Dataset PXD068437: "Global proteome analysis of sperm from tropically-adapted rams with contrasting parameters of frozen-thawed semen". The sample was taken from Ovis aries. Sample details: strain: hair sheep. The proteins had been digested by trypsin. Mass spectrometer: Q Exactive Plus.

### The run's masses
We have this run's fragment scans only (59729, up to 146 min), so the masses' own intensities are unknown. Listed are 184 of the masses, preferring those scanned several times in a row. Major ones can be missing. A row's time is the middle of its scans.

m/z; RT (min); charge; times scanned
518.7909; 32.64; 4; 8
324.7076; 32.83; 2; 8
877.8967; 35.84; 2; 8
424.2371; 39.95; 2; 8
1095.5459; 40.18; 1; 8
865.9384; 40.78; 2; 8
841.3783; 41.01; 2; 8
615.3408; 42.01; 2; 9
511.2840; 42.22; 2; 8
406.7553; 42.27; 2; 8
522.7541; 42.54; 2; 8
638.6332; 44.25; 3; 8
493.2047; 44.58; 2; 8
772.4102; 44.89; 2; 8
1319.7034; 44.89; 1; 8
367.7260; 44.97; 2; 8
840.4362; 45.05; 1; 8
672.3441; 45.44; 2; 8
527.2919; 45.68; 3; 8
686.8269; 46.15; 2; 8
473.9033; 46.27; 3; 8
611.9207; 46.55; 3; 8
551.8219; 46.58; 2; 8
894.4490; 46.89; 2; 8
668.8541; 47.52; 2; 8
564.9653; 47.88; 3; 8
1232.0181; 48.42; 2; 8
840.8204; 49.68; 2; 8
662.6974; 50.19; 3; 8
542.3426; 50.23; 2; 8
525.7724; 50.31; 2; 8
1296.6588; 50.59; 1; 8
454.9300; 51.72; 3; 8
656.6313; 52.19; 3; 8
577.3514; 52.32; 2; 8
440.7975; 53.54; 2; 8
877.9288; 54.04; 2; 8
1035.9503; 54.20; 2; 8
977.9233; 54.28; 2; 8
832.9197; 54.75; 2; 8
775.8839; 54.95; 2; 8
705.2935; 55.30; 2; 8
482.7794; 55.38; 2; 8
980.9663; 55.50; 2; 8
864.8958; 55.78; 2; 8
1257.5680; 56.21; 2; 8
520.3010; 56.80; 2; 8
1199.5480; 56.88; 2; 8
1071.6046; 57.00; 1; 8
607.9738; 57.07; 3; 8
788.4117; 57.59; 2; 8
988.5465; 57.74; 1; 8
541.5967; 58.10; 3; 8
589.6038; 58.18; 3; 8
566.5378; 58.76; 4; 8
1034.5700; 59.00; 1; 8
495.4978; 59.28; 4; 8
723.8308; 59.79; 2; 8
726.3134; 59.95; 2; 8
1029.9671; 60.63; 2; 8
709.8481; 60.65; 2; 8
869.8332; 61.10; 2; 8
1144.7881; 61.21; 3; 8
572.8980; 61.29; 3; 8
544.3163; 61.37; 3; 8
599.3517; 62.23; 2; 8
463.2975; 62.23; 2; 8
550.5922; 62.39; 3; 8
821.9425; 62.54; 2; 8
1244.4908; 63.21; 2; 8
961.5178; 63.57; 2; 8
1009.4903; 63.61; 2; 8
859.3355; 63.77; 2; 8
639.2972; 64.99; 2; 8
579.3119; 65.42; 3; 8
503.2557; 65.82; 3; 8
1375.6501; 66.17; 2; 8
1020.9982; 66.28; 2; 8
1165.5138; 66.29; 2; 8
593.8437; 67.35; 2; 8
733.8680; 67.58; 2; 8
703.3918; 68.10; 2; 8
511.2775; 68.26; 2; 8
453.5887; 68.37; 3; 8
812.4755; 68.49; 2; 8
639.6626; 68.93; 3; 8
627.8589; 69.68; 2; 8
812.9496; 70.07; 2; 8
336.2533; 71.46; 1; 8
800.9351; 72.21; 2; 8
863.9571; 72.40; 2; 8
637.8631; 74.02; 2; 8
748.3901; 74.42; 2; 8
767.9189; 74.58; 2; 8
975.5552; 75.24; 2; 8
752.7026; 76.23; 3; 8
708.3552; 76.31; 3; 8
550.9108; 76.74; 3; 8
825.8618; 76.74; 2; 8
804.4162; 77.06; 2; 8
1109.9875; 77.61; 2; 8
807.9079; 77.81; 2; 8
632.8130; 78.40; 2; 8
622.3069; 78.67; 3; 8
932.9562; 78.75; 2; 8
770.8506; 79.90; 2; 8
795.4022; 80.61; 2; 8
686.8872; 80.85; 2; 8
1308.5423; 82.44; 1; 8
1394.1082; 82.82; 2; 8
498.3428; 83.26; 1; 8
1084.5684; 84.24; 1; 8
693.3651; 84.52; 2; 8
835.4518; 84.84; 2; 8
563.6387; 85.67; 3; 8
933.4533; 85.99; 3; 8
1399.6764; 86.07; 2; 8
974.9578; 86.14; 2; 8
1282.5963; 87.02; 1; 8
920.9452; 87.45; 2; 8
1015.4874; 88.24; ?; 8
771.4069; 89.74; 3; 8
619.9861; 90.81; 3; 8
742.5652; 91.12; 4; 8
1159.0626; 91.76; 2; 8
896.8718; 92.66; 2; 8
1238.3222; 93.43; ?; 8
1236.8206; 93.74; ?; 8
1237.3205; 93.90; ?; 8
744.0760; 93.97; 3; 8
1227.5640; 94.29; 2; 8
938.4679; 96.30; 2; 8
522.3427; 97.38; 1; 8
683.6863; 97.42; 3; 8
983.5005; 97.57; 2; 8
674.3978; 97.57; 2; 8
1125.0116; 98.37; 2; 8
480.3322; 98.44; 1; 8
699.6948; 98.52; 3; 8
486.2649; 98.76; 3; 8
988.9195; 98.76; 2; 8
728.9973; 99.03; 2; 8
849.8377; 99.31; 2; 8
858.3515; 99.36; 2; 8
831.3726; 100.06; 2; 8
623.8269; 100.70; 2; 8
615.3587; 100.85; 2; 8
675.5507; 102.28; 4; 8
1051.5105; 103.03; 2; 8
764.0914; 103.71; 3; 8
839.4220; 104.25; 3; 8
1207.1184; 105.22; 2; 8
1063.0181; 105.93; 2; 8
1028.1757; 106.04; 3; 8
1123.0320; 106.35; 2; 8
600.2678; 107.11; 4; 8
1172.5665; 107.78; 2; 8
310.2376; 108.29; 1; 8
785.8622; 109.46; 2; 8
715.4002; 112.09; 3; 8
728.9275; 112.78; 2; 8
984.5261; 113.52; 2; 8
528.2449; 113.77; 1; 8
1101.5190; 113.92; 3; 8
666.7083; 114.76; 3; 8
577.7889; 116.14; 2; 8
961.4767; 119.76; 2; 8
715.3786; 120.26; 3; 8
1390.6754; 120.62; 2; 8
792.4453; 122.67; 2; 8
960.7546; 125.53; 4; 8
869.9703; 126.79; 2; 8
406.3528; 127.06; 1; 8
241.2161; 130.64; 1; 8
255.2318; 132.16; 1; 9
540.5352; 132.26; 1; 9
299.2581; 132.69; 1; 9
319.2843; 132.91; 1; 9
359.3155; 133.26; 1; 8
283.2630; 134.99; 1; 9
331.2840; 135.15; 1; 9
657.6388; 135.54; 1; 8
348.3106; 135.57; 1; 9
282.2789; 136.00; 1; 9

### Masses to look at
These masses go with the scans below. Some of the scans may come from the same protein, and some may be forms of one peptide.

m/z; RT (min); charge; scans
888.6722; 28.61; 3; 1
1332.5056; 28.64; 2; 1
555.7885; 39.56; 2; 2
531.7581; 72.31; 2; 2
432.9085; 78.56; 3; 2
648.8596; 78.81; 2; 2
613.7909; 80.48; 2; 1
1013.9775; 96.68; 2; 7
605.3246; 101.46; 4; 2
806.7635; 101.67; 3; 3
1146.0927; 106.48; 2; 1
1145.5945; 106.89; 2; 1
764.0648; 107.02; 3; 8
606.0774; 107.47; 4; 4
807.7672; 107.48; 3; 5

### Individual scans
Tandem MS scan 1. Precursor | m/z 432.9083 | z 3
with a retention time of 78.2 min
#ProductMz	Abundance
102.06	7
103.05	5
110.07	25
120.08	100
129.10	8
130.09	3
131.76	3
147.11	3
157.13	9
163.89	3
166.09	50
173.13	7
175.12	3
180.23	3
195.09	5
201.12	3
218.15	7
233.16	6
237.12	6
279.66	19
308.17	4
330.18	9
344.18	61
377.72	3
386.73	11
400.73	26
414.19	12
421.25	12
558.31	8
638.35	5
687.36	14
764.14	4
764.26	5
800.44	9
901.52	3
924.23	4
Sequences that fit: {"HGLIHELFIAF": "confident"}
Peaks accounted for:
| m/z | ion |
|---|---|
| 102.06 | imm E |
| 110.07 | imm H |
| 120.08 | imm F |
| 166.09 | y1 |
| 195.09 | b2 |
| 237.12 | y2 |
| 279.66 | b5²⁺ |
| 308.17 | b3 |
| 344.18 | b6²⁺ |
| 400.73 | b7²⁺ |
| 421.25 | b4 |
| 558.31 | b5 |
| 687.36 | b6 |
| 800.44 | b7 |

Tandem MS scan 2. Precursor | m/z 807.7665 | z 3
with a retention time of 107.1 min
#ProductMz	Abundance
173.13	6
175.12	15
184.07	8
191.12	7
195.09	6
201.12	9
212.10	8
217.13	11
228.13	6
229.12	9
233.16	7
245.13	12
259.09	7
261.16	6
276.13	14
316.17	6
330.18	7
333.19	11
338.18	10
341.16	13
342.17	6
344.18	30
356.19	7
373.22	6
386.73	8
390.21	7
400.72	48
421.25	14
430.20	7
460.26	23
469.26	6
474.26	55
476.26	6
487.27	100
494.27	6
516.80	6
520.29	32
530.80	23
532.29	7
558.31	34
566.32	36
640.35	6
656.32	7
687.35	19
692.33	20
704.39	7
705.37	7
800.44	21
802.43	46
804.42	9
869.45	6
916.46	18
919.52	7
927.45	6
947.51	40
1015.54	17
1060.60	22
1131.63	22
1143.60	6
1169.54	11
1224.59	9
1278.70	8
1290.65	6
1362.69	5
Compared with scan 1, this peptide measures about 1124.57 Da heavier. Shared peaks include scan 1's b2, b4, b5, b6, b6²⁺, b7 and b7²⁺. Shifted by that mass: scan 1's y1 to 1290.65 (y11 here).
Sequences that fit: {"HGLIHELFIAFQVNPFAPGWK": "confident"}
Peaks accounted for:
| m/z | ion |
|---|---|
| 195.09 | b2 |
| 212.10 | int NP |
| 217.13 | int PF-CO |
| 228.13 | int QV |
| 233.16 | int LF-CO |
| 245.13 | int PF |
| 261.16 | int LF |
| 276.13 | int FQ |
| 316.17 | y2-NH3 |
| 333.19 | y2 |
| 341.16 | int PGW |
| 344.18 | b6²⁺ |
| 390.21 | y3 |
| 400.72 | b7²⁺ |
| 421.25 | b4 |
| 469.26 | y4-H2O |
| 474.26 | b8²⁺ |
| 487.27 | y4 |
| 530.80 | b9²⁺ |
| 558.31 | b5 |
| 566.32 | b10²⁺ |
| 687.35 | b6 |
| 705.37 | y6 |
| 800.44 | b7 |
| 802.43 | y7 |
| 916.46 | y8 |
| 919.52 | a8 |
| 947.51 | b8 |
| 1015.54 | y9 |
| 1060.60 | b9 |
| 1131.63 | b10 |
| 1143.60 | y10 |
| 1278.70 | b11 |
| 1290.65 | y11 |

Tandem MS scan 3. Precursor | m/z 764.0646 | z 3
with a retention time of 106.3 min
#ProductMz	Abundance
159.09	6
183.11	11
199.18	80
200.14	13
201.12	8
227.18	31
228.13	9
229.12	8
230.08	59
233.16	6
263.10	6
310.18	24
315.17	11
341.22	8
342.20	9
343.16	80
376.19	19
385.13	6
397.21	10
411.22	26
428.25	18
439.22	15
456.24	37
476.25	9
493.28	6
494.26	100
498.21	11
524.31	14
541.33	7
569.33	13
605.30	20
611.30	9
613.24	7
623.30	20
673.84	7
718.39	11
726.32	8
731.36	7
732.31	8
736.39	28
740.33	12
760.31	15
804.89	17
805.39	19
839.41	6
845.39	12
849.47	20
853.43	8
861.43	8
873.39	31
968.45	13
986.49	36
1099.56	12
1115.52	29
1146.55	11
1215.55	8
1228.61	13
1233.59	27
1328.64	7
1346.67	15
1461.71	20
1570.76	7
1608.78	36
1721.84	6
Sequences that fit: {"ILDNLIFDLSC(+57.02)HIIEPSYK": "confident"}
Peaks accounted for:
| m/z | ion |
|---|---|
| 183.11 | int LS-H2O |
| 199.18 | a2 |
| 200.14 | int NL-CO |
| 201.12 | int LS |
| 227.18 | b2 |
| 228.13 | int NL |
| 229.12 | int LD |
| 230.08 | int DN |
| 263.10 | int FD |
| 310.18 | y2 |
| 341.22 | int NLI |
| 342.20 | b3 |
| 343.16 | int LDN |
| 376.19 | int IFD |
| 385.13 | int SC(+57.02)H |
| 397.21 | y3 |
| 428.25 | a4 |
| 439.22 | b4-NH3 |
| 456.24 | b4 |
| 476.25 | y4-H2O |
| 493.28 | int HIIE |
| 494.26 | y4 |
| 498.21 | int LSC(+57.02)H |
| 541.33 | a5 |
| 569.33 | b5 |
| 605.30 | y5-H2O |
| 623.30 | y5 |
| 673.84 | y11²⁺ |
| 731.36 | y12²⁺ |
| 736.39 | y6 |
| 804.89 | y13²⁺ |
| 805.39 | y13²⁺ M+1 |
| 849.47 | y7 |
| 861.43 | y14²⁺ |
| 1146.55 | y9 |
| 1233.59 | y10 |
| 1346.67 | y11 |
| 1461.71 | y12 |
| 1608.78 | y13 |
| 1721.84 | y14 |

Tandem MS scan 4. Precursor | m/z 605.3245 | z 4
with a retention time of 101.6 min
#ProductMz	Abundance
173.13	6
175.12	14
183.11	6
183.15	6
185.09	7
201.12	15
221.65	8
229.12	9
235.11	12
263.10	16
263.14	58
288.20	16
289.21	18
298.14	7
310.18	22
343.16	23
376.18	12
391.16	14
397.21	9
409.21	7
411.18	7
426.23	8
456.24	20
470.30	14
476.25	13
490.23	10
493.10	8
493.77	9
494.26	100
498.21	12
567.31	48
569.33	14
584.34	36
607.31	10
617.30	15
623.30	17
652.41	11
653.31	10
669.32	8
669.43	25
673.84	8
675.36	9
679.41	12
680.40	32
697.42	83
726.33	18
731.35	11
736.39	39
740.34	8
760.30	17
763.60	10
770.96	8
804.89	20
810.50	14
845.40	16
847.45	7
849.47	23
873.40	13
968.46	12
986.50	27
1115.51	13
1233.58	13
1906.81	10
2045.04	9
Against scan 3, this peptide measures about 128.10 Da heavier. Recurring here: scan 3's y4, y5, y6, y7, y10, y11²⁺, y12²⁺ and y13²⁺. Shifted by that mass: that scan's b3 to 470.30 (b4 here), b4 to 584.34 (b5 here), b5 to 697.42 (b6 here).
Sequences that fit: {"KILDNLIFDLSC(+57.02)HIIEPSYK": "confident"}
Peaks accounted for:
| m/z | ion |
|---|---|
| 173.13 | int LS-CO |
| 183.11 | int LS-H2O |
| 185.09 | int PS |
| 201.12 | int LS |
| 229.12 | int LD |
| 235.11 | int FD-CO |
| 263.10 | int FD |
| 310.18 | y2 |
| 343.16 | int LDN |
| 376.18 | int IFD |
| 397.21 | y3 |
| 411.18 | int C(+57.02)HI |
| 456.24 | int ILDN |
| 470.30 | b4 |
| 476.25 | y4-H2O |
| 493.77 | y8²⁺ |
| 494.26 | y4 |
| 498.21 | int LSC(+57.02)H |
| 567.31 | b5-NH3 |
| 584.34 | b5 |
| 617.30 | y10²⁺ |
| 623.30 | y5 |
| 669.43 | a6 |
| 673.84 | y11²⁺ |
| 679.41 | b6-H2O |
| 680.40 | b6-NH3 |
| 697.42 | b6 |
| 731.35 | y12²⁺ |
| 736.39 | y6 |
| 804.89 | y13²⁺ |
| 810.50 | b7 |
| 849.47 | y7 |
| 1233.58 | y10 |

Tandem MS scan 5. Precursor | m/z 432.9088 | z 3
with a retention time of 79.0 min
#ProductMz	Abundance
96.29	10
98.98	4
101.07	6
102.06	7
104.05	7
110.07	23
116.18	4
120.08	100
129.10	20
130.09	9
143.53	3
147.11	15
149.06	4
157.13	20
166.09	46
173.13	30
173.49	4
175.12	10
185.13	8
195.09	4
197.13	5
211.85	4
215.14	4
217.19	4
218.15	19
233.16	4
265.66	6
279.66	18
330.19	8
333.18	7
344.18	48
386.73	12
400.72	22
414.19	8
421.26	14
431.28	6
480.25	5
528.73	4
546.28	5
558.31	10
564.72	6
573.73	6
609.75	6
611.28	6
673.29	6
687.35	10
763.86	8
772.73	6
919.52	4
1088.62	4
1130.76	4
The same precursor as scan 1. Shared peaks include scan 1's b2, b4, b5, b5²⁺, b6, b6²⁺, b7²⁺ and y1.
Sequences that fit: {"HGLIHELFIAF": "confident"}
Peaks accounted for:
| m/z | ion |
|---|---|
| 102.06 | imm E |
| 110.07 | imm H |
| 120.08 | imm F |
| 157.13 | int IA-CO |
| 166.09 | y1 |
| 185.13 | int IA |
| 195.09 | b2 |
| 279.66 | b5²⁺ |
| 344.18 | b6²⁺ |
| 400.72 | b7²⁺ |
| 421.26 | b4 |
| 558.31 | b5 |
| 687.35 | b6 |

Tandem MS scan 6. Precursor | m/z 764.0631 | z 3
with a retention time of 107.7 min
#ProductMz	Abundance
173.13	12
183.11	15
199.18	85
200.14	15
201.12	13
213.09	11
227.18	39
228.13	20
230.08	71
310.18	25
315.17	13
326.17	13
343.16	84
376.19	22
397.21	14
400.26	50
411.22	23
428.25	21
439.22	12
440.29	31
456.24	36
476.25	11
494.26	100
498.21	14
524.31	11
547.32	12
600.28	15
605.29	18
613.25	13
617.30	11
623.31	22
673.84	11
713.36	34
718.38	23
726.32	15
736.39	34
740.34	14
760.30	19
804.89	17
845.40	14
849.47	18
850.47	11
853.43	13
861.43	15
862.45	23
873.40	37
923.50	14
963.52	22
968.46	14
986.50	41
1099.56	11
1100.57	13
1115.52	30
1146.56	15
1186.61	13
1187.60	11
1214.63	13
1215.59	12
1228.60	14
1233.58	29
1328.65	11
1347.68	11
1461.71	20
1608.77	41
Same precursor as scan 3. Shared peaks include that scan's y7, y9, y10, y11²⁺, y12, y13, y13²⁺ and y14²⁺.
Sequences that fit: {"ILDNLIFDLSC(+57.02)HIIEPSYK": "confident"}
Peaks accounted for:
| m/z | ion |
|---|---|
| 173.13 | int LS-CO |
| 183.11 | int LS-H2O |
| 199.18 | a2 |
| 200.14 | int NL-CO |
| 201.12 | int LS |
| 227.18 | b2 |
| 228.13 | int NL |
| 230.08 | int DN |
| 310.18 | y2 |
| 343.16 | int LDN |
| 376.19 | int IFD |
| 397.21 | y3 |
| 439.22 | b4-NH3 |
| 456.24 | b4 |
| 476.25 | y4-H2O |
| 494.26 | y4 |
| 498.21 | int LSC(+57.02)H |
| 605.29 | y5-H2O |
| 617.30 | y10²⁺ |
| 623.31 | y5 |
| 673.84 | y11²⁺ |
| 718.38 | y6-H2O |
| 736.39 | y6 |
| 804.89 | y13²⁺ |
| 849.47 | y7 |
| 861.43 | y14²⁺ |
| 1146.56 | y9 |
| 1215.59 | y10-H2O |
| 1233.58 | y10 |
| 1461.71 | y12 |
| 1608.77 | y13 |
Another precursor seems to contribute: FLSHDIPLFSGITSDLFPGVK/3 at m/z 764.08, with y4 400.26, y5 547.32, b5 600.28, b6 713.36, b8 923.50, b11 1214.63

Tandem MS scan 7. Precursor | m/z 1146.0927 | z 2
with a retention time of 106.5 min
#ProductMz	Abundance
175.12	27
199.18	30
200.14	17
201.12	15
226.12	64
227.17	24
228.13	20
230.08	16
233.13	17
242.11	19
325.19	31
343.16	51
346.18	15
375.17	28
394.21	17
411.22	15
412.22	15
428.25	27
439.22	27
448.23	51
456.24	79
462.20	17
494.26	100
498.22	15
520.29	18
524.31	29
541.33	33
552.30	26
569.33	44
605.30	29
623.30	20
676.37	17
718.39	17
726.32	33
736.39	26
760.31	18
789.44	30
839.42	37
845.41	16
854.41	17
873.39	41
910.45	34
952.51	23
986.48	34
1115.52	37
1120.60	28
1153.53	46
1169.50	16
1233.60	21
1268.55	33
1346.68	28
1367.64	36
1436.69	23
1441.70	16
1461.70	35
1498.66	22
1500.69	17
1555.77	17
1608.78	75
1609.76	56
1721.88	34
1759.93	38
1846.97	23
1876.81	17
Sequences that fit: {"ILDNLIFDLSC(+57.02)HIIEPSYK with an M+1 precursor": "confident"}
Peaks accounted for:
| m/z | ion |
|---|---|
| 199.18 | a2 |
| 227.17 | b2 |
| 343.16 | int LDN |
| 428.25 | a4 |
| 439.22 | b4-NH3 |
| 456.24 | b4 |
| 494.26 | y4 |
| 498.22 | int LSC(+57.02)H |
| 541.33 | a5 |
| 552.30 | b5-NH3 |
| 569.33 | b5 |
| 605.30 | y5-H2O |
| 623.30 | y5 |
| 718.39 | y6-H2O |
| 736.39 | y6 |
| 1233.60 | y10 |
| 1346.68 | y11 |
| 1441.70 | b12 |
| 1461.70 | y12 |
| 1608.78 | y13 |
| 1721.88 | y14 |

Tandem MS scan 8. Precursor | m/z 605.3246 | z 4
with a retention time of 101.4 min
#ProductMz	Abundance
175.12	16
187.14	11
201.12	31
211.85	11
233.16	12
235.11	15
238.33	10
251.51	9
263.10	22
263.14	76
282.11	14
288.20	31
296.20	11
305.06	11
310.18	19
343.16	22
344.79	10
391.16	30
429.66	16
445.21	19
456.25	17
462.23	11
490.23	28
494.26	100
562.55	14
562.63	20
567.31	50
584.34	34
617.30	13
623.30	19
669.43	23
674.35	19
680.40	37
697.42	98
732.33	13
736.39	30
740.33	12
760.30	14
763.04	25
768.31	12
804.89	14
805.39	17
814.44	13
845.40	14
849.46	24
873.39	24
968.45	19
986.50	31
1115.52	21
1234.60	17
The same precursor as scan 4 and at about the same time. The peaks in common include that scan's b6, y2, y4, y5, y6, y7, y10²⁺ and y13²⁺.
Sequences that fit: {"KILDNLIFDLSC(+57.02)HIIEPSYK": "fairly confident"}
Peaks accounted for:
| m/z | ion |
|---|---|
| 310.18 | y2 |
| 343.16 | int LDN |
| 456.25 | int ILDN |
| 494.26 | y4 |
| 567.31 | b5-NH3 |
| 584.34 | b5 |
| 617.30 | y10²⁺ |
| 623.30 | y5 |
| 669.43 | a6 |
| 680.40 | b6-NH3 |
| 697.42 | b6 |
| 736.39 | y6 |
| 804.89 | y13²⁺ |
| 805.39 | y13²⁺ M+1 |
| 849.46 | y7 |

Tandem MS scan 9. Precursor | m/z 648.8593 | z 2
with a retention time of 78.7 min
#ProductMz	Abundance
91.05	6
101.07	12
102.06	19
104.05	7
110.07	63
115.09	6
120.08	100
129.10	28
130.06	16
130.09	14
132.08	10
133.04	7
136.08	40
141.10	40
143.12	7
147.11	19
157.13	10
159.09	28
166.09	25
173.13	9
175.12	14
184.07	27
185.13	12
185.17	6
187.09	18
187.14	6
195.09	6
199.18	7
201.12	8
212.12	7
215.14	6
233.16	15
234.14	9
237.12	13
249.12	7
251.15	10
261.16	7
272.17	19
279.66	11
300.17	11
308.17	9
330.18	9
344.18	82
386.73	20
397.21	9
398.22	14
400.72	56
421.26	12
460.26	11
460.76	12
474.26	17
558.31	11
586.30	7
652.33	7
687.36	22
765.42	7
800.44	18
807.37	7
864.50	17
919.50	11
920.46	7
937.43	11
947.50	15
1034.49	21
Same neutral mass as scan 5, at another charge and at about the same time. The peaks in common include scan 5's b2, b4, b5, b5²⁺, b6, b6²⁺, b7²⁺ and y1.
Sequences that fit: {"HGLIHELFIAF": "confident"}
Peaks accounted for:
| m/z | ion |
|---|---|
| 102.06 | imm E |
| 110.07 | imm H |
| 120.08 | imm F |
| 157.13 | int IA-CO |
| 166.09 | y1 |
| 185.13 | int IA |
| 195.09 | b2 |
| 233.16 | int LF-CO |
| 237.12 | y2 |
| 251.15 | int IH |
| 261.16 | int LF |
| 279.66 | b5²⁺ |
| 308.17 | b3 |
| 344.18 | b6²⁺ |
| 400.72 | b7²⁺ |
| 421.26 | b4 |
| 474.26 | b8²⁺ |
| 558.31 | b5 |
| 687.36 | b6 |
| 800.44 | b7 |
| 947.50 | b8 |

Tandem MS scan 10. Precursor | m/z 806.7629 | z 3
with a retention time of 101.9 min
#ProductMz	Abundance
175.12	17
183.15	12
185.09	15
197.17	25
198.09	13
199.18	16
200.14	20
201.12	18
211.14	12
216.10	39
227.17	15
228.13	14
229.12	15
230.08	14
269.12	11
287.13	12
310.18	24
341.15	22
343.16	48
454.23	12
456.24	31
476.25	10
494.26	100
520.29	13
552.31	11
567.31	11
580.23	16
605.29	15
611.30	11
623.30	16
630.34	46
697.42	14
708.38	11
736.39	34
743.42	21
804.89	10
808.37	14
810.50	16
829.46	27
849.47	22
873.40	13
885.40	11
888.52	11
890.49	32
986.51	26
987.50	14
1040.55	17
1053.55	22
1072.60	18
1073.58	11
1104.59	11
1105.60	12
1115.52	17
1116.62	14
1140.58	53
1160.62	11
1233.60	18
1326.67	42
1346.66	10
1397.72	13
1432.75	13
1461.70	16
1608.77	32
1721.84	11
Same neutral mass as scan 4, in a different charge state and at about the same time. Shared peaks include scan 4's b7, y2, y4, y5, y6, y7, y10 and y13²⁺.
Sequences that fit: {"KILDNLIFDLSC(+57.02)HIIEPSYK": "confident"}
Peaks accounted for:
| m/z | ion |
|---|---|
| 310.18 | y2 |
| 343.16 | int LDN |
| 456.24 | int ILDN |
| 476.25 | y4-H2O |
| 494.26 | y4 |
| 567.31 | b5-NH3 |
| 605.29 | y5-H2O |
| 623.30 | y5 |
| 697.42 | b6 |
| 708.38 | b12-NH3²⁺ |
| 736.39 | y6 |
| 804.89 | y13²⁺ |
| 810.50 | b7 |
| 849.47 | y7 |
| 986.51 | y8 |
| 1072.60 | b9 |
| 1233.60 | y10 |
| 1346.66 | y11 |
| 1432.75 | b12 |
| 1461.70 | y12 |
| 1608.77 | y13 |
| 1721.84 | y14 |

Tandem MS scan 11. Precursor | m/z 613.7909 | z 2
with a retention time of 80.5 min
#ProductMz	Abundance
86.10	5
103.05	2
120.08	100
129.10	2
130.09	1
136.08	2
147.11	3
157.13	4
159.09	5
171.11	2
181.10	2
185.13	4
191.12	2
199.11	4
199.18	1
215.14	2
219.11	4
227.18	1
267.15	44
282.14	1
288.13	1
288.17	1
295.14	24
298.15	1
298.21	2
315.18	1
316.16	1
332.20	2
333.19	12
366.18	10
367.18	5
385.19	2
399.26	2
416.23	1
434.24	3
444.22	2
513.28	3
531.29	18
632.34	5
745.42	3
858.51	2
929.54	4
Sequences that fit: {"YDFMIFAYR with an M+1 precursor": "doubtful"}
Peaks accounted for:
| m/z | ion |
|---|---|
| 86.10 | imm L/I |
| 120.08 | imm F |
| 136.08 | imm Y |
| 332.20 | int IFA |

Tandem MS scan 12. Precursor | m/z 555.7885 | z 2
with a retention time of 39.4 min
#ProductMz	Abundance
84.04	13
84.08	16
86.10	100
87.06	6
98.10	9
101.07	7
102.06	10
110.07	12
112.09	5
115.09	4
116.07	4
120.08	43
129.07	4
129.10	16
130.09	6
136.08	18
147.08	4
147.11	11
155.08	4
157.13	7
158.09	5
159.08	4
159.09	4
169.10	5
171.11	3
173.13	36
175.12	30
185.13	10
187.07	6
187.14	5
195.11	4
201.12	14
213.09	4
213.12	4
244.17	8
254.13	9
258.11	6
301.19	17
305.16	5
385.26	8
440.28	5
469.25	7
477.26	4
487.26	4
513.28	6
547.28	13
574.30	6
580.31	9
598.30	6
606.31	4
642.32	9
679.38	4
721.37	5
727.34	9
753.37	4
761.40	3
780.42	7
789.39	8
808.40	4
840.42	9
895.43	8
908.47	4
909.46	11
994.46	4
Sequences that fit: {"NRIEEFFR": "confident"}
Peaks accounted for:
| m/z | ion |
|---|---|
| 84.04 | imm E-H2O |
| 86.10 | imm L/I |
| 87.06 | a1 |
| 102.06 | imm E |
| 112.09 | imm R-NH3 |
| 120.08 | imm F |
| 158.09 | y1-NH3 |
| 175.12 | y1 |
| 254.13 | b2-NH3 |
| 305.16 | y2-NH3 |
| 469.25 | y3 |
| 513.28 | b4 |
| 547.28 | prec-NH3²⁺ |
| 598.30 | y4 |
| 642.32 | b5 |
| 727.34 | y5 |
| 761.40 | a6 |
| 789.39 | b6 |
| 840.42 | y6 |

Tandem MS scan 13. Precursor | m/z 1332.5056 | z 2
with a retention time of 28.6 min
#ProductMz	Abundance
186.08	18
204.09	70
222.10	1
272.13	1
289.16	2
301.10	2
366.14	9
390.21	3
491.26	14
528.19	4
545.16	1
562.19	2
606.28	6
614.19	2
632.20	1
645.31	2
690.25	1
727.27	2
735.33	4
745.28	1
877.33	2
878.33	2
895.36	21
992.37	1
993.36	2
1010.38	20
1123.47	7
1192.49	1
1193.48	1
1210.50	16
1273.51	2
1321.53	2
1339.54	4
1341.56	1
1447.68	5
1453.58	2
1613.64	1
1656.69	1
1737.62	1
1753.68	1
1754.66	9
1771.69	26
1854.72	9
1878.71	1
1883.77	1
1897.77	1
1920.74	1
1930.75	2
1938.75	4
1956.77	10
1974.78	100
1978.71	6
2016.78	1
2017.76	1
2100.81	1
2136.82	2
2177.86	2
Sequences that fit: {"GTC(+57.02)N(+892.32)ESIDC(+57.02)EDTTNR": "fairly confident"}
Peaks accounted for:
| m/z | ion |
|---|---|
| 186.08 | HexNAc-H2O |
| 204.09 | HexNAc |
| 272.13 | y2-NH3 |
| 289.16 | y2 |
| 301.10 | b3-H2O |
| 366.14 | HexHexNAc |
| 390.21 | y3 |
| 491.26 | y4 |
| 528.19 | Hex2HexNAc |
| 545.16 | b5-NH3 |
| 562.19 | b5 |
| 606.28 | y5 |
| 632.20 | b6-NH3 |
| 735.33 | y6 |
| 745.28 | b7-NH3 |
| 877.33 | b8 |
| 878.33 | y7-NH3 |
| 895.36 | y7 |
| 992.37 | y8-H2O |
| 993.36 | y8-NH3 |
| 1010.38 | y8 |
| 1123.47 | y9 |
| 1192.49 | y10-H2O |
| 1193.48 | y10-NH3 |
| 1210.50 | y10 |
| 1321.53 | y11-H2O |
| 1339.54 | y11 |
| 1453.58 | y12 |
| 1771.69 | Y0 |
| 1974.78 | Y1 |

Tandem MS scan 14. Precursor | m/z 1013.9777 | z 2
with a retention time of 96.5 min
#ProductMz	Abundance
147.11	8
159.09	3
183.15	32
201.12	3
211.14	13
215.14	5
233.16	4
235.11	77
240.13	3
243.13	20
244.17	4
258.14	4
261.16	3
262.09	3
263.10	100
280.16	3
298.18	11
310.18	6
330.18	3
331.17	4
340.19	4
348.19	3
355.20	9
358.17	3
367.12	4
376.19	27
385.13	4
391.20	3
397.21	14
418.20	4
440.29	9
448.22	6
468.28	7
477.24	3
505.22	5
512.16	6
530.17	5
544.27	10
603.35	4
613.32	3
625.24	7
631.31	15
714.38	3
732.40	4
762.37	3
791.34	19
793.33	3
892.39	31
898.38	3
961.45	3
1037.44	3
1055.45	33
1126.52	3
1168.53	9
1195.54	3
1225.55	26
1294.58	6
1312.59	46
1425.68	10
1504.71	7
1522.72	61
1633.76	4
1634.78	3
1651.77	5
Sequences that fit: {"DFLEPLSGLYTC(+57.02)SFSYK": "confident"}
Peaks accounted for:
| m/z | ion |
|---|---|
| 147.11 | y1 |
| 183.15 | int PL-CO |
| 201.12 | int LS |
| 211.14 | int PL |
| 215.14 | int LE-CO |
| 233.16 | int FL-CO |
| 235.11 | a2 |
| 240.13 | int LSG-H2O |
| 243.13 | int LE |
| 258.14 | int LSG |
| 261.16 | int FL |
| 262.09 | int TC(+57.02) |
| 263.10 | b2 |
| 280.16 | int PLS-H2O |
| 298.18 | int PLS |
| 310.18 | y2 |
| 340.19 | int LEP |
| 348.19 | a3 |
| 355.20 | int PLSG |
| 358.17 | b3-H2O |
| 376.19 | b3 |
| 397.21 | y3 |
| 468.28 | int PLSGL |
| 477.24 | a4 |
| 505.22 | b4 |
| 544.27 | y4 |
| 631.31 | y5 |
| 791.34 | y6 |
| 892.39 | y7 |
| 1037.44 | y8-H2O |
| 1055.45 | y8 |
| 1168.53 | y9 |
| 1225.55 | y10 |
| 1294.58 | y11-H2O |
| 1312.59 | y11 |
| 1425.68 | y12 |
| 1504.71 | y13-H2O |
| 1522.72 | y13 |
| 1633.76 | y14-H2O |
| 1651.77 | y14 |

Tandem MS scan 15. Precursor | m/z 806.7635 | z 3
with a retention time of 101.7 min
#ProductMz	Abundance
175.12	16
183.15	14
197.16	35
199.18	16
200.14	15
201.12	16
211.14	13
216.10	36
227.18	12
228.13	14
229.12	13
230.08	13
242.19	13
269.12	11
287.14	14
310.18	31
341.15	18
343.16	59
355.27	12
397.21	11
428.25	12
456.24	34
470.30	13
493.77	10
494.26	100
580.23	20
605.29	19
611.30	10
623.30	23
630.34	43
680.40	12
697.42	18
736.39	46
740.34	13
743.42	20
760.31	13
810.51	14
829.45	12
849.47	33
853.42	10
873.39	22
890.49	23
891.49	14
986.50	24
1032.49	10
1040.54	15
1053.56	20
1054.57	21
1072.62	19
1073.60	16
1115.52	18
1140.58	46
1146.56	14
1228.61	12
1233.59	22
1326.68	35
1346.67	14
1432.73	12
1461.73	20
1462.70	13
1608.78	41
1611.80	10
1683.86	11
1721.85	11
The same neutral mass as scan 4, at another charge and at about the same time. The peaks in common include scan 4's y2, y3, y4, y5, y6, y7, y8²⁺ and y10.
Sequences that fit: {"KILDNLIFDLSC(+57.02)HIIEPSYK": "confident"}
Peaks accounted for:
| m/z | ion |
|---|---|
| 242.19 | b2 |
| 310.18 | y2 |
| 343.16 | int LDN |
| 355.27 | b3 |
| 397.21 | y3 |
| 456.24 | int ILDN |
| 470.30 | b4 |
| 493.77 | y8²⁺ |
| 494.26 | y4 |
| 605.29 | y5-H2O |
| 623.30 | y5 |
| 680.40 | b6-NH3 |
| 697.42 | b6 |
| 736.39 | y6 |
| 810.51 | b7 |
| 849.47 | y7 |
| 1032.49 | y17²⁺ |
| 1072.62 | b9 |
| 1146.56 | y9 |
| 1233.59 | y10 |
| 1346.67 | y11 |
| 1432.73 | b12 |
| 1608.78 | y13 |
| 1721.85 | y14 |

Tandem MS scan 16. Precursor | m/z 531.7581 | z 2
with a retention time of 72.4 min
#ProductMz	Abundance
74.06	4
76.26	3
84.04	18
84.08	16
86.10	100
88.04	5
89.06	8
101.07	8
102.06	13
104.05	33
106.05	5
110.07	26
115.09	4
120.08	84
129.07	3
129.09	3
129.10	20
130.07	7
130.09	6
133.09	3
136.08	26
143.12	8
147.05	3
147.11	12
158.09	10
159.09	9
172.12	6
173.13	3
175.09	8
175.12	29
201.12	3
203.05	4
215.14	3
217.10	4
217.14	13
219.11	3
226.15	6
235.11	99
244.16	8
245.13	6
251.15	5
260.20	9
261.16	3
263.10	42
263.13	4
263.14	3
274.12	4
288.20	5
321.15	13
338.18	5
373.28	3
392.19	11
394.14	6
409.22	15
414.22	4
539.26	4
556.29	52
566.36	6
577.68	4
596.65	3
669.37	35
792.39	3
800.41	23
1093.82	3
Sequences that fit: {"DFMIFAYR": "confident"}
Peaks accounted for:
| m/z | ion |
|---|---|
| 86.10 | imm L/I |
| 88.04 | a1 |
| 104.05 | imm M |
| 120.08 | imm F |
| 136.08 | imm Y |
| 158.09 | y1-NH3 |
| 175.12 | y1 |
| 217.14 | int MI-CO |
| 219.11 | int FA |
| 235.11 | a2 |
| 245.13 | int MI |
| 261.16 | int IF |
| 263.10 | b2 |
| 321.15 | y2-NH3 |
| 338.18 | y2 |
| 392.19 | y3-NH3 |
| 394.14 | b3 |
| 409.22 | y3 |
| 539.26 | y4-NH3 |
| 556.29 | y4 |
| 669.37 | y5 |
| 800.41 | y6 |

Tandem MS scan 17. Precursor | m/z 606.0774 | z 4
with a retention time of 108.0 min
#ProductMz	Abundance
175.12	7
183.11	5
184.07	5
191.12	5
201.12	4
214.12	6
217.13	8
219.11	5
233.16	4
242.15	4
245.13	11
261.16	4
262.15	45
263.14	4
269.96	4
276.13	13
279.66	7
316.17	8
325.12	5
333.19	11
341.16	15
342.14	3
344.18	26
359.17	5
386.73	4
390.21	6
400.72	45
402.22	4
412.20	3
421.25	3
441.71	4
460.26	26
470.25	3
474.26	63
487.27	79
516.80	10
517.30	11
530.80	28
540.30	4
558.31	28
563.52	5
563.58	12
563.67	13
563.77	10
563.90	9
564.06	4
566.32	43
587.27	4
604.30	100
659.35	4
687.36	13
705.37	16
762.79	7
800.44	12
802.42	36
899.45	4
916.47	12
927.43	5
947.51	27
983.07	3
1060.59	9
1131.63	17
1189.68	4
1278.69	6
Same neutral mass as scan 2, in a different charge state. The peaks in common include that scan's b10²⁺, b11, y2, y3, y4, y6, y7 and y8.
Sequences that fit: {"HGLIHELFIAFQVNPFAPGWK": "confident"}
Peaks accounted for:
| m/z | ion |
|---|---|
| 191.12 | int AF-CO |
| 214.12 | int VN |
| 217.13 | int PF-CO |
| 219.11 | int AF |
| 233.16 | int LF-CO |
| 245.13 | int PF |
| 261.16 | int LF |
| 276.13 | int FQ |
| 279.66 | b5²⁺ |
| 316.17 | y2-NH3 |
| 333.19 | y2 |
| 341.16 | int PGW |
| 344.18 | b6²⁺ |
| 359.17 | int NPF |
| 390.21 | y3 |
| 400.72 | b7²⁺ |
| 412.20 | int APGW |
| 421.25 | b4 |
| 474.26 | b8²⁺ |
| 487.27 | y4 |
| 530.80 | b9²⁺ |
| 540.30 | b5-H2O |
| 566.32 | b10²⁺ |
| 687.36 | b6 |
| 705.37 | y6 |
| 800.44 | b7 |
| 802.42 | y7 |
| 916.47 | y8 |
| 947.51 | b8 |
| 1060.59 | b9 |
| 1131.63 | b10 |
| 1278.69 | b11 |

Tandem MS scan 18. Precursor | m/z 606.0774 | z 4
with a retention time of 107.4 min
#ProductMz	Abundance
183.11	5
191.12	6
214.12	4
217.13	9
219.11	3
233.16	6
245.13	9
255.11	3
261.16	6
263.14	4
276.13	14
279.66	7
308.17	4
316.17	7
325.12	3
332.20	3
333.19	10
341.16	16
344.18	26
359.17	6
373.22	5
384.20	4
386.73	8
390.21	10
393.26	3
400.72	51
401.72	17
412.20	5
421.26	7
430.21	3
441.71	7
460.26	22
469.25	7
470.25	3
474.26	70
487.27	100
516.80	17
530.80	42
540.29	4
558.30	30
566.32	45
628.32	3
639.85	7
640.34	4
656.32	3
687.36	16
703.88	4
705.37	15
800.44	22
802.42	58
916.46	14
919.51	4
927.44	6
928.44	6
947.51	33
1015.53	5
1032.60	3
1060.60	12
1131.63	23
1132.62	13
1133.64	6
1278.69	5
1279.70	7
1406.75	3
Same precursor as scan 17. The peaks in common include scan 17's b10²⁺, b11, y2, y3, y4, y6, y7 and y8.
Sequences that fit: {"HGLIHELFIAFQVNPFAPGWK": "confident"}
Peaks accounted for:
| m/z | ion |
|---|---|
| 191.12 | int AF-CO |
| 214.12 | int VN |
| 217.13 | int PF-CO |
| 219.11 | int AF |
| 233.16 | int LF-CO |
| 245.13 | int PF |
| 261.16 | int LF |
| 276.13 | int FQ |
| 279.66 | b5²⁺ |
| 308.17 | b3 |
| 316.17 | y2-NH3 |
| 332.20 | int FIA |
| 333.19 | y2 |
| 341.16 | int PGW |
| 344.18 | b6²⁺ |
| 359.17 | int NPF |
| 390.21 | y3 |
| 393.26 | a4 |
| 400.72 | b7²⁺ |
| 401.72 | y7²⁺ |
| 412.20 | int APGW |
| 421.26 | b4 |
| 430.21 | int NPFA |
| 469.25 | y4-H2O |
| 474.26 | b8²⁺ |
| 487.27 | y4 |
| 530.80 | b9²⁺ |
| 566.32 | b10²⁺ |
| 639.85 | b11²⁺ |
| 656.32 | int PFAPGW |
| 687.36 | b6 |
| 703.88 | b12²⁺ |
| 705.37 | y6 |
| 800.44 | b7 |
| 802.42 | y7 |
| 916.46 | y8 |
| 947.51 | b8 |
| 1015.53 | y9 |
| 1032.60 | a9 |
| 1060.60 | b9 |
| 1131.63 | b10 |
| 1278.69 | b11 |
| 1279.70 | b11 M+1 |
| 1406.75 | b12 |

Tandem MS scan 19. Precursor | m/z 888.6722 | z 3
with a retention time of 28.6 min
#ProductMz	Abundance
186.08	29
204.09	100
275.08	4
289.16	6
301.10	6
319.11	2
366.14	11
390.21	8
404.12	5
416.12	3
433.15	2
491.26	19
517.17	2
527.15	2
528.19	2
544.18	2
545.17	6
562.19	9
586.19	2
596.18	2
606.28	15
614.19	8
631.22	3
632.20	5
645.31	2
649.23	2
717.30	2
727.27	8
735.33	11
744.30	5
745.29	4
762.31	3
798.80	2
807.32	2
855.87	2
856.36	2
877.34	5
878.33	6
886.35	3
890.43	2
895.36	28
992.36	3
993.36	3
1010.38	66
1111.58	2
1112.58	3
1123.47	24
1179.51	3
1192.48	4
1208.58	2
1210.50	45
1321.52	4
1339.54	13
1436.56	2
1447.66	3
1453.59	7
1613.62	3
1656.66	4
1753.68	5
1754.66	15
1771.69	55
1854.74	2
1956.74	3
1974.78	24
Sequences that fit: {"GTC(+57.02)N(+892.32)ESIDC(+57.02)EDTTNR": "fairly confident"}
Peaks accounted for:
| m/z | ion |
|---|---|
| 186.08 | HexNAc-H2O |
| 204.09 | HexNAc |
| 275.08 | int C(+57.02)N |
| 289.16 | y2 |
| 301.10 | b3-H2O |
| 319.11 | b3 |
| 366.14 | HexHexNAc |
| 390.21 | y3 |
| 404.12 | int C(+57.02)NE |
| 416.12 | b4-NH3 |
| 433.15 | b4 |
| 491.26 | y4 |
| 528.19 | Hex2HexNAc |
| 544.18 | b5-H2O |
| 545.17 | b5-NH3 |
| 562.19 | b5 |
| 606.28 | y5 |
| 631.22 | b6-H2O |
| 632.20 | b6-NH3 |
| 649.23 | b6 |
| 735.33 | y6 |
| 744.30 | b7-H2O |
| 745.29 | b7-NH3 |
| 762.31 | b7 |
| 798.80 | y13-NH3²⁺ |
| 807.32 | y13²⁺ |
| 877.34 | b8 |
| 878.33 | y7-NH3 |
| 886.35 | Y0²⁺ |
| 895.36 | y7 |
| 993.36 | y8-NH3 |
| 1010.38 | y8 |
| 1123.47 | y9 |
| 1192.48 | y10-H2O |
| 1210.50 | y10 |
| 1339.54 | y11 |
| 1436.56 | y12-NH3 |
| 1453.59 | y12 |
| 1613.62 | y13 |
| 1771.69 | Y0 |
| 1974.78 | Y1 |

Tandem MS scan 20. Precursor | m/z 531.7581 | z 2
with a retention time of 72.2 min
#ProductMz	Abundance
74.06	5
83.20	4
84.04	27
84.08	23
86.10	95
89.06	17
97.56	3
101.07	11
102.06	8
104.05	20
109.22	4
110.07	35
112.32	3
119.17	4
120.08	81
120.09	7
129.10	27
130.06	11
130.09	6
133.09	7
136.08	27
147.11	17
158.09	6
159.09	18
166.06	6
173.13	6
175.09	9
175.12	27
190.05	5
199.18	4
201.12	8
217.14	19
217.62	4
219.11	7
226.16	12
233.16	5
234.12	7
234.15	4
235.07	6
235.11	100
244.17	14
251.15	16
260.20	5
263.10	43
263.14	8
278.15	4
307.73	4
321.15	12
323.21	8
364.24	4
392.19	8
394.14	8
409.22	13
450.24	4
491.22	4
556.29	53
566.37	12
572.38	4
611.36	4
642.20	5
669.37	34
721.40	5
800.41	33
Same precursor as scan 16 and at about the same time. The peaks in common include scan 16's b2, b3, y1, y3, y4, y5 and y6.
Sequences that fit: {"DFMIFAYR": "confident"}
Peaks accounted for:
| m/z | ion |
|---|---|
| 86.10 | imm L/I |
| 104.05 | imm M |
| 120.08 | imm F |
| 136.08 | imm Y |
| 158.09 | y1-NH3 |
| 175.12 | y1 |
| 219.11 | int FA |
| 235.11 | a2 |
| 263.10 | b2 |
| 321.15 | y2-NH3 |
| 392.19 | y3-NH3 |
| 394.14 | b3 |
| 409.22 | y3 |
| 556.29 | y4 |
| 669.37 | y5 |
| 800.41 | y6 |

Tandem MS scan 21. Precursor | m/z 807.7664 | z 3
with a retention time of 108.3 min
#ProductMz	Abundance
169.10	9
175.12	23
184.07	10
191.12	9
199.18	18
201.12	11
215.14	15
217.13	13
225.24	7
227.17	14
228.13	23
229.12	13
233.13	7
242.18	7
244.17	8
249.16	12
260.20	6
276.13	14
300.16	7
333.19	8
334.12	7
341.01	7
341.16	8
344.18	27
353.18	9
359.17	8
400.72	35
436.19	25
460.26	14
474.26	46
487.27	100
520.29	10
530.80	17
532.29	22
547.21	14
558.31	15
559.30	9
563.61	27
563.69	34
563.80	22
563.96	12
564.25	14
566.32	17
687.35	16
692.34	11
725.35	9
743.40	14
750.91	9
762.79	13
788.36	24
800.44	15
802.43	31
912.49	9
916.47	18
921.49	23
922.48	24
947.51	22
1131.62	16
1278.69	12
Same precursor as scan 2. The peaks in common include scan 2's b9²⁺, b10, b10²⁺, b11, y2, y4, y7 and y8.
Sequences that fit: {"HGLIHELFIAFQVNPFAPGWK": "confident"}
Peaks accounted for:
| m/z | ion |
|---|---|
| 169.10 | int AP |
| 199.18 | int LI-CO |
| 227.17 | int LI |
| 228.13 | int QV |
| 276.13 | int FQ |
| 333.19 | y2 |
| 344.18 | b6²⁺ |
| 353.18 | y6²⁺ |
| 359.17 | int NPF |
| 400.72 | b7²⁺ |
| 474.26 | b8²⁺ |
| 487.27 | y4 |
| 530.80 | b9²⁺ |
| 558.31 | b5 |
| 566.32 | b10²⁺ |
| 687.35 | b6 |
| 800.44 | b7 |
| 802.43 | y7 |
| 916.47 | y8 |
| 947.51 | b8 |
| 1131.62 | b10 |
| 1278.69 | b11 |

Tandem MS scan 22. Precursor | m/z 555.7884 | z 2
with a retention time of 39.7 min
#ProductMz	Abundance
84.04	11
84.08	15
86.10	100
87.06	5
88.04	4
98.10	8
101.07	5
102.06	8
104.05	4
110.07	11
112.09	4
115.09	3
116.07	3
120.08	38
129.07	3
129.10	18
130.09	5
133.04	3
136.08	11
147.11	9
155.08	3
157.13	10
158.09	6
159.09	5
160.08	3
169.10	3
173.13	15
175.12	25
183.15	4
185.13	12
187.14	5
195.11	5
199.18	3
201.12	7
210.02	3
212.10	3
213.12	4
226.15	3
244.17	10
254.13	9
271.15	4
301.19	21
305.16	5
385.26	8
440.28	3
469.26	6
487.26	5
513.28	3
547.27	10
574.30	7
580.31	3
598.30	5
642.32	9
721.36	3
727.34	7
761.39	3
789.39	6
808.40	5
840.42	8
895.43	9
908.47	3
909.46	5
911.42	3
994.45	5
The same precursor as scan 12 and at about the same time. Recurring here: that scan's b4, b5, b6, y1, y3, y4, y5 and y6.
Sequences that fit: {"NRIEEFFR": "confident"}
Peaks accounted for:
| m/z | ion |
|---|---|
| 84.04 | imm E-H2O |
| 86.10 | imm L/I |
| 87.06 | a1 |
| 102.06 | imm E |
| 112.09 | imm R-NH3 |
| 120.08 | imm F |
| 158.09 | y1-NH3 |
| 175.12 | y1 |
| 254.13 | b2-NH3 |
| 271.15 | b2 |
| 305.16 | y2-NH3 |
| 469.26 | y3 |
| 513.28 | b4 |
| 547.27 | prec-NH3²⁺ |
| 598.30 | y4 |
| 642.32 | b5 |
| 727.34 | y5 |
| 761.39 | a6 |
| 789.39 | b6 |
| 840.42 | y6 |

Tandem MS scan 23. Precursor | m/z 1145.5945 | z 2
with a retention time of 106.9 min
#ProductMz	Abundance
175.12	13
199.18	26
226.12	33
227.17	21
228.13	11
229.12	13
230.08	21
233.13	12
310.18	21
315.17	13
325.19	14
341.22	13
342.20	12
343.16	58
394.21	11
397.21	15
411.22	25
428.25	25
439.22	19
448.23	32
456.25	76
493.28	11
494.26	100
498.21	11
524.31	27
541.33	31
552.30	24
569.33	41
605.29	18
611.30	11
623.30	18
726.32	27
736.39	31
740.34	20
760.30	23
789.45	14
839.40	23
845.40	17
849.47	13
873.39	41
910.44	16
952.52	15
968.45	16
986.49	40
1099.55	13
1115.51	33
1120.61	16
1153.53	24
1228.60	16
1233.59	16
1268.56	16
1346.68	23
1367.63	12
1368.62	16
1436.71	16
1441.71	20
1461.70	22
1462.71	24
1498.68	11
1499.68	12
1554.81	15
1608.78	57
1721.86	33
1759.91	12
Same neutral mass as scan 3, in a different charge state. Recurring here: scan 3's y5, y6, y7, y10, y11, y12, y13 and y14.
Sequences that fit: {"ILDNLIFDLSC(+57.02)HIIEPSYK": "confident"}
Peaks accounted for:
| m/z | ion |
|---|---|
| 199.18 | a2 |
| 227.17 | b2 |
| 228.13 | int NL |
| 229.12 | int LD |
| 230.08 | int DN |
| 310.18 | y2 |
| 341.22 | int NLI |
| 342.20 | b3 |
| 343.16 | int LDN |
| 397.21 | y3 |
| 428.25 | a4 |
| 439.22 | b4-NH3 |
| 456.25 | b4 |
| 493.28 | int HIIE |
| 494.26 | y4 |
| 498.21 | int LSC(+57.02)H |
| 541.33 | a5 |
| 552.30 | b5-NH3 |
| 569.33 | b5 |
| 605.29 | y5-H2O |
| 623.30 | y5 |
| 736.39 | y6 |
| 849.47 | y7 |
| 1233.59 | y10 |
| 1346.68 | y11 |
| 1441.71 | b12 |
| 1461.70 | y12 |
| 1462.71 | y12 M+1 |
| 1554.81 | b13 |
| 1608.78 | y13 |
| 1721.86 | y14 |

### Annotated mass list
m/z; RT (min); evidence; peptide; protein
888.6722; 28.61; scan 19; GTC(+57.02)N(+892.32)ESIDC(+57.02)EDTTNR; ZPBP2
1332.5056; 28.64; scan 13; GTC(+57.02)N(+892.32)ESIDC(+57.02)EDTTNR; ZPBP2
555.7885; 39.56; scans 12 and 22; NRIEEFFR; ZPBP2
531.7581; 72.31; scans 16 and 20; DFMIFAYR; ZPBP2
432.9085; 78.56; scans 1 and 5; HGLIHELFIAF; ZPBP2
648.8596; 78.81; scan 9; HGLIHELFIAF; ZPBP2
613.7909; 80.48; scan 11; YDFMIFAYR with an M+1 precursor (only a guess); ZPBP2, if the peptide is right
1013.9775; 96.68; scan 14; DFLEPLSGLYTC(+57.02)SFSYK; ZPBP2
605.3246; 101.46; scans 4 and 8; KILDNLIFDLSC(+57.02)HIIEPSYK; ZPBP2
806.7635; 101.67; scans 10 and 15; KILDNLIFDLSC(+57.02)HIIEPSYK; ZPBP2
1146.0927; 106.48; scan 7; ILDNLIFDLSC(+57.02)HIIEPSYK with an M+1 precursor; ZPBP2
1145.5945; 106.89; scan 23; ILDNLIFDLSC(+57.02)HIIEPSYK; ZPBP2
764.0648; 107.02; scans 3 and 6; ILDNLIFDLSC(+57.02)HIIEPSYK; ZPBP2
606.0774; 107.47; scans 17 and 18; HGLIHELFIAFQVNPFAPGWK; ZPBP2
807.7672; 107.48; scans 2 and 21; HGLIHELFIAFQVNPFAPGWK; ZPBP2

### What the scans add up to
- Scans 1, 2, 3, 4, 5, 6, 7, 8, 9, 10, 12, 13, 14, 15, 16, 17, 18, 19, 20, 21, 22 and 23: 8 peptides of Zona pellucida binding protein 2 (ZPBP2, A0AC11BFT2). These scans cover residues 97-113, 130-137, 168-187, 196-231 and 238-245 of its 326 residues. Scan 11 may belong here too.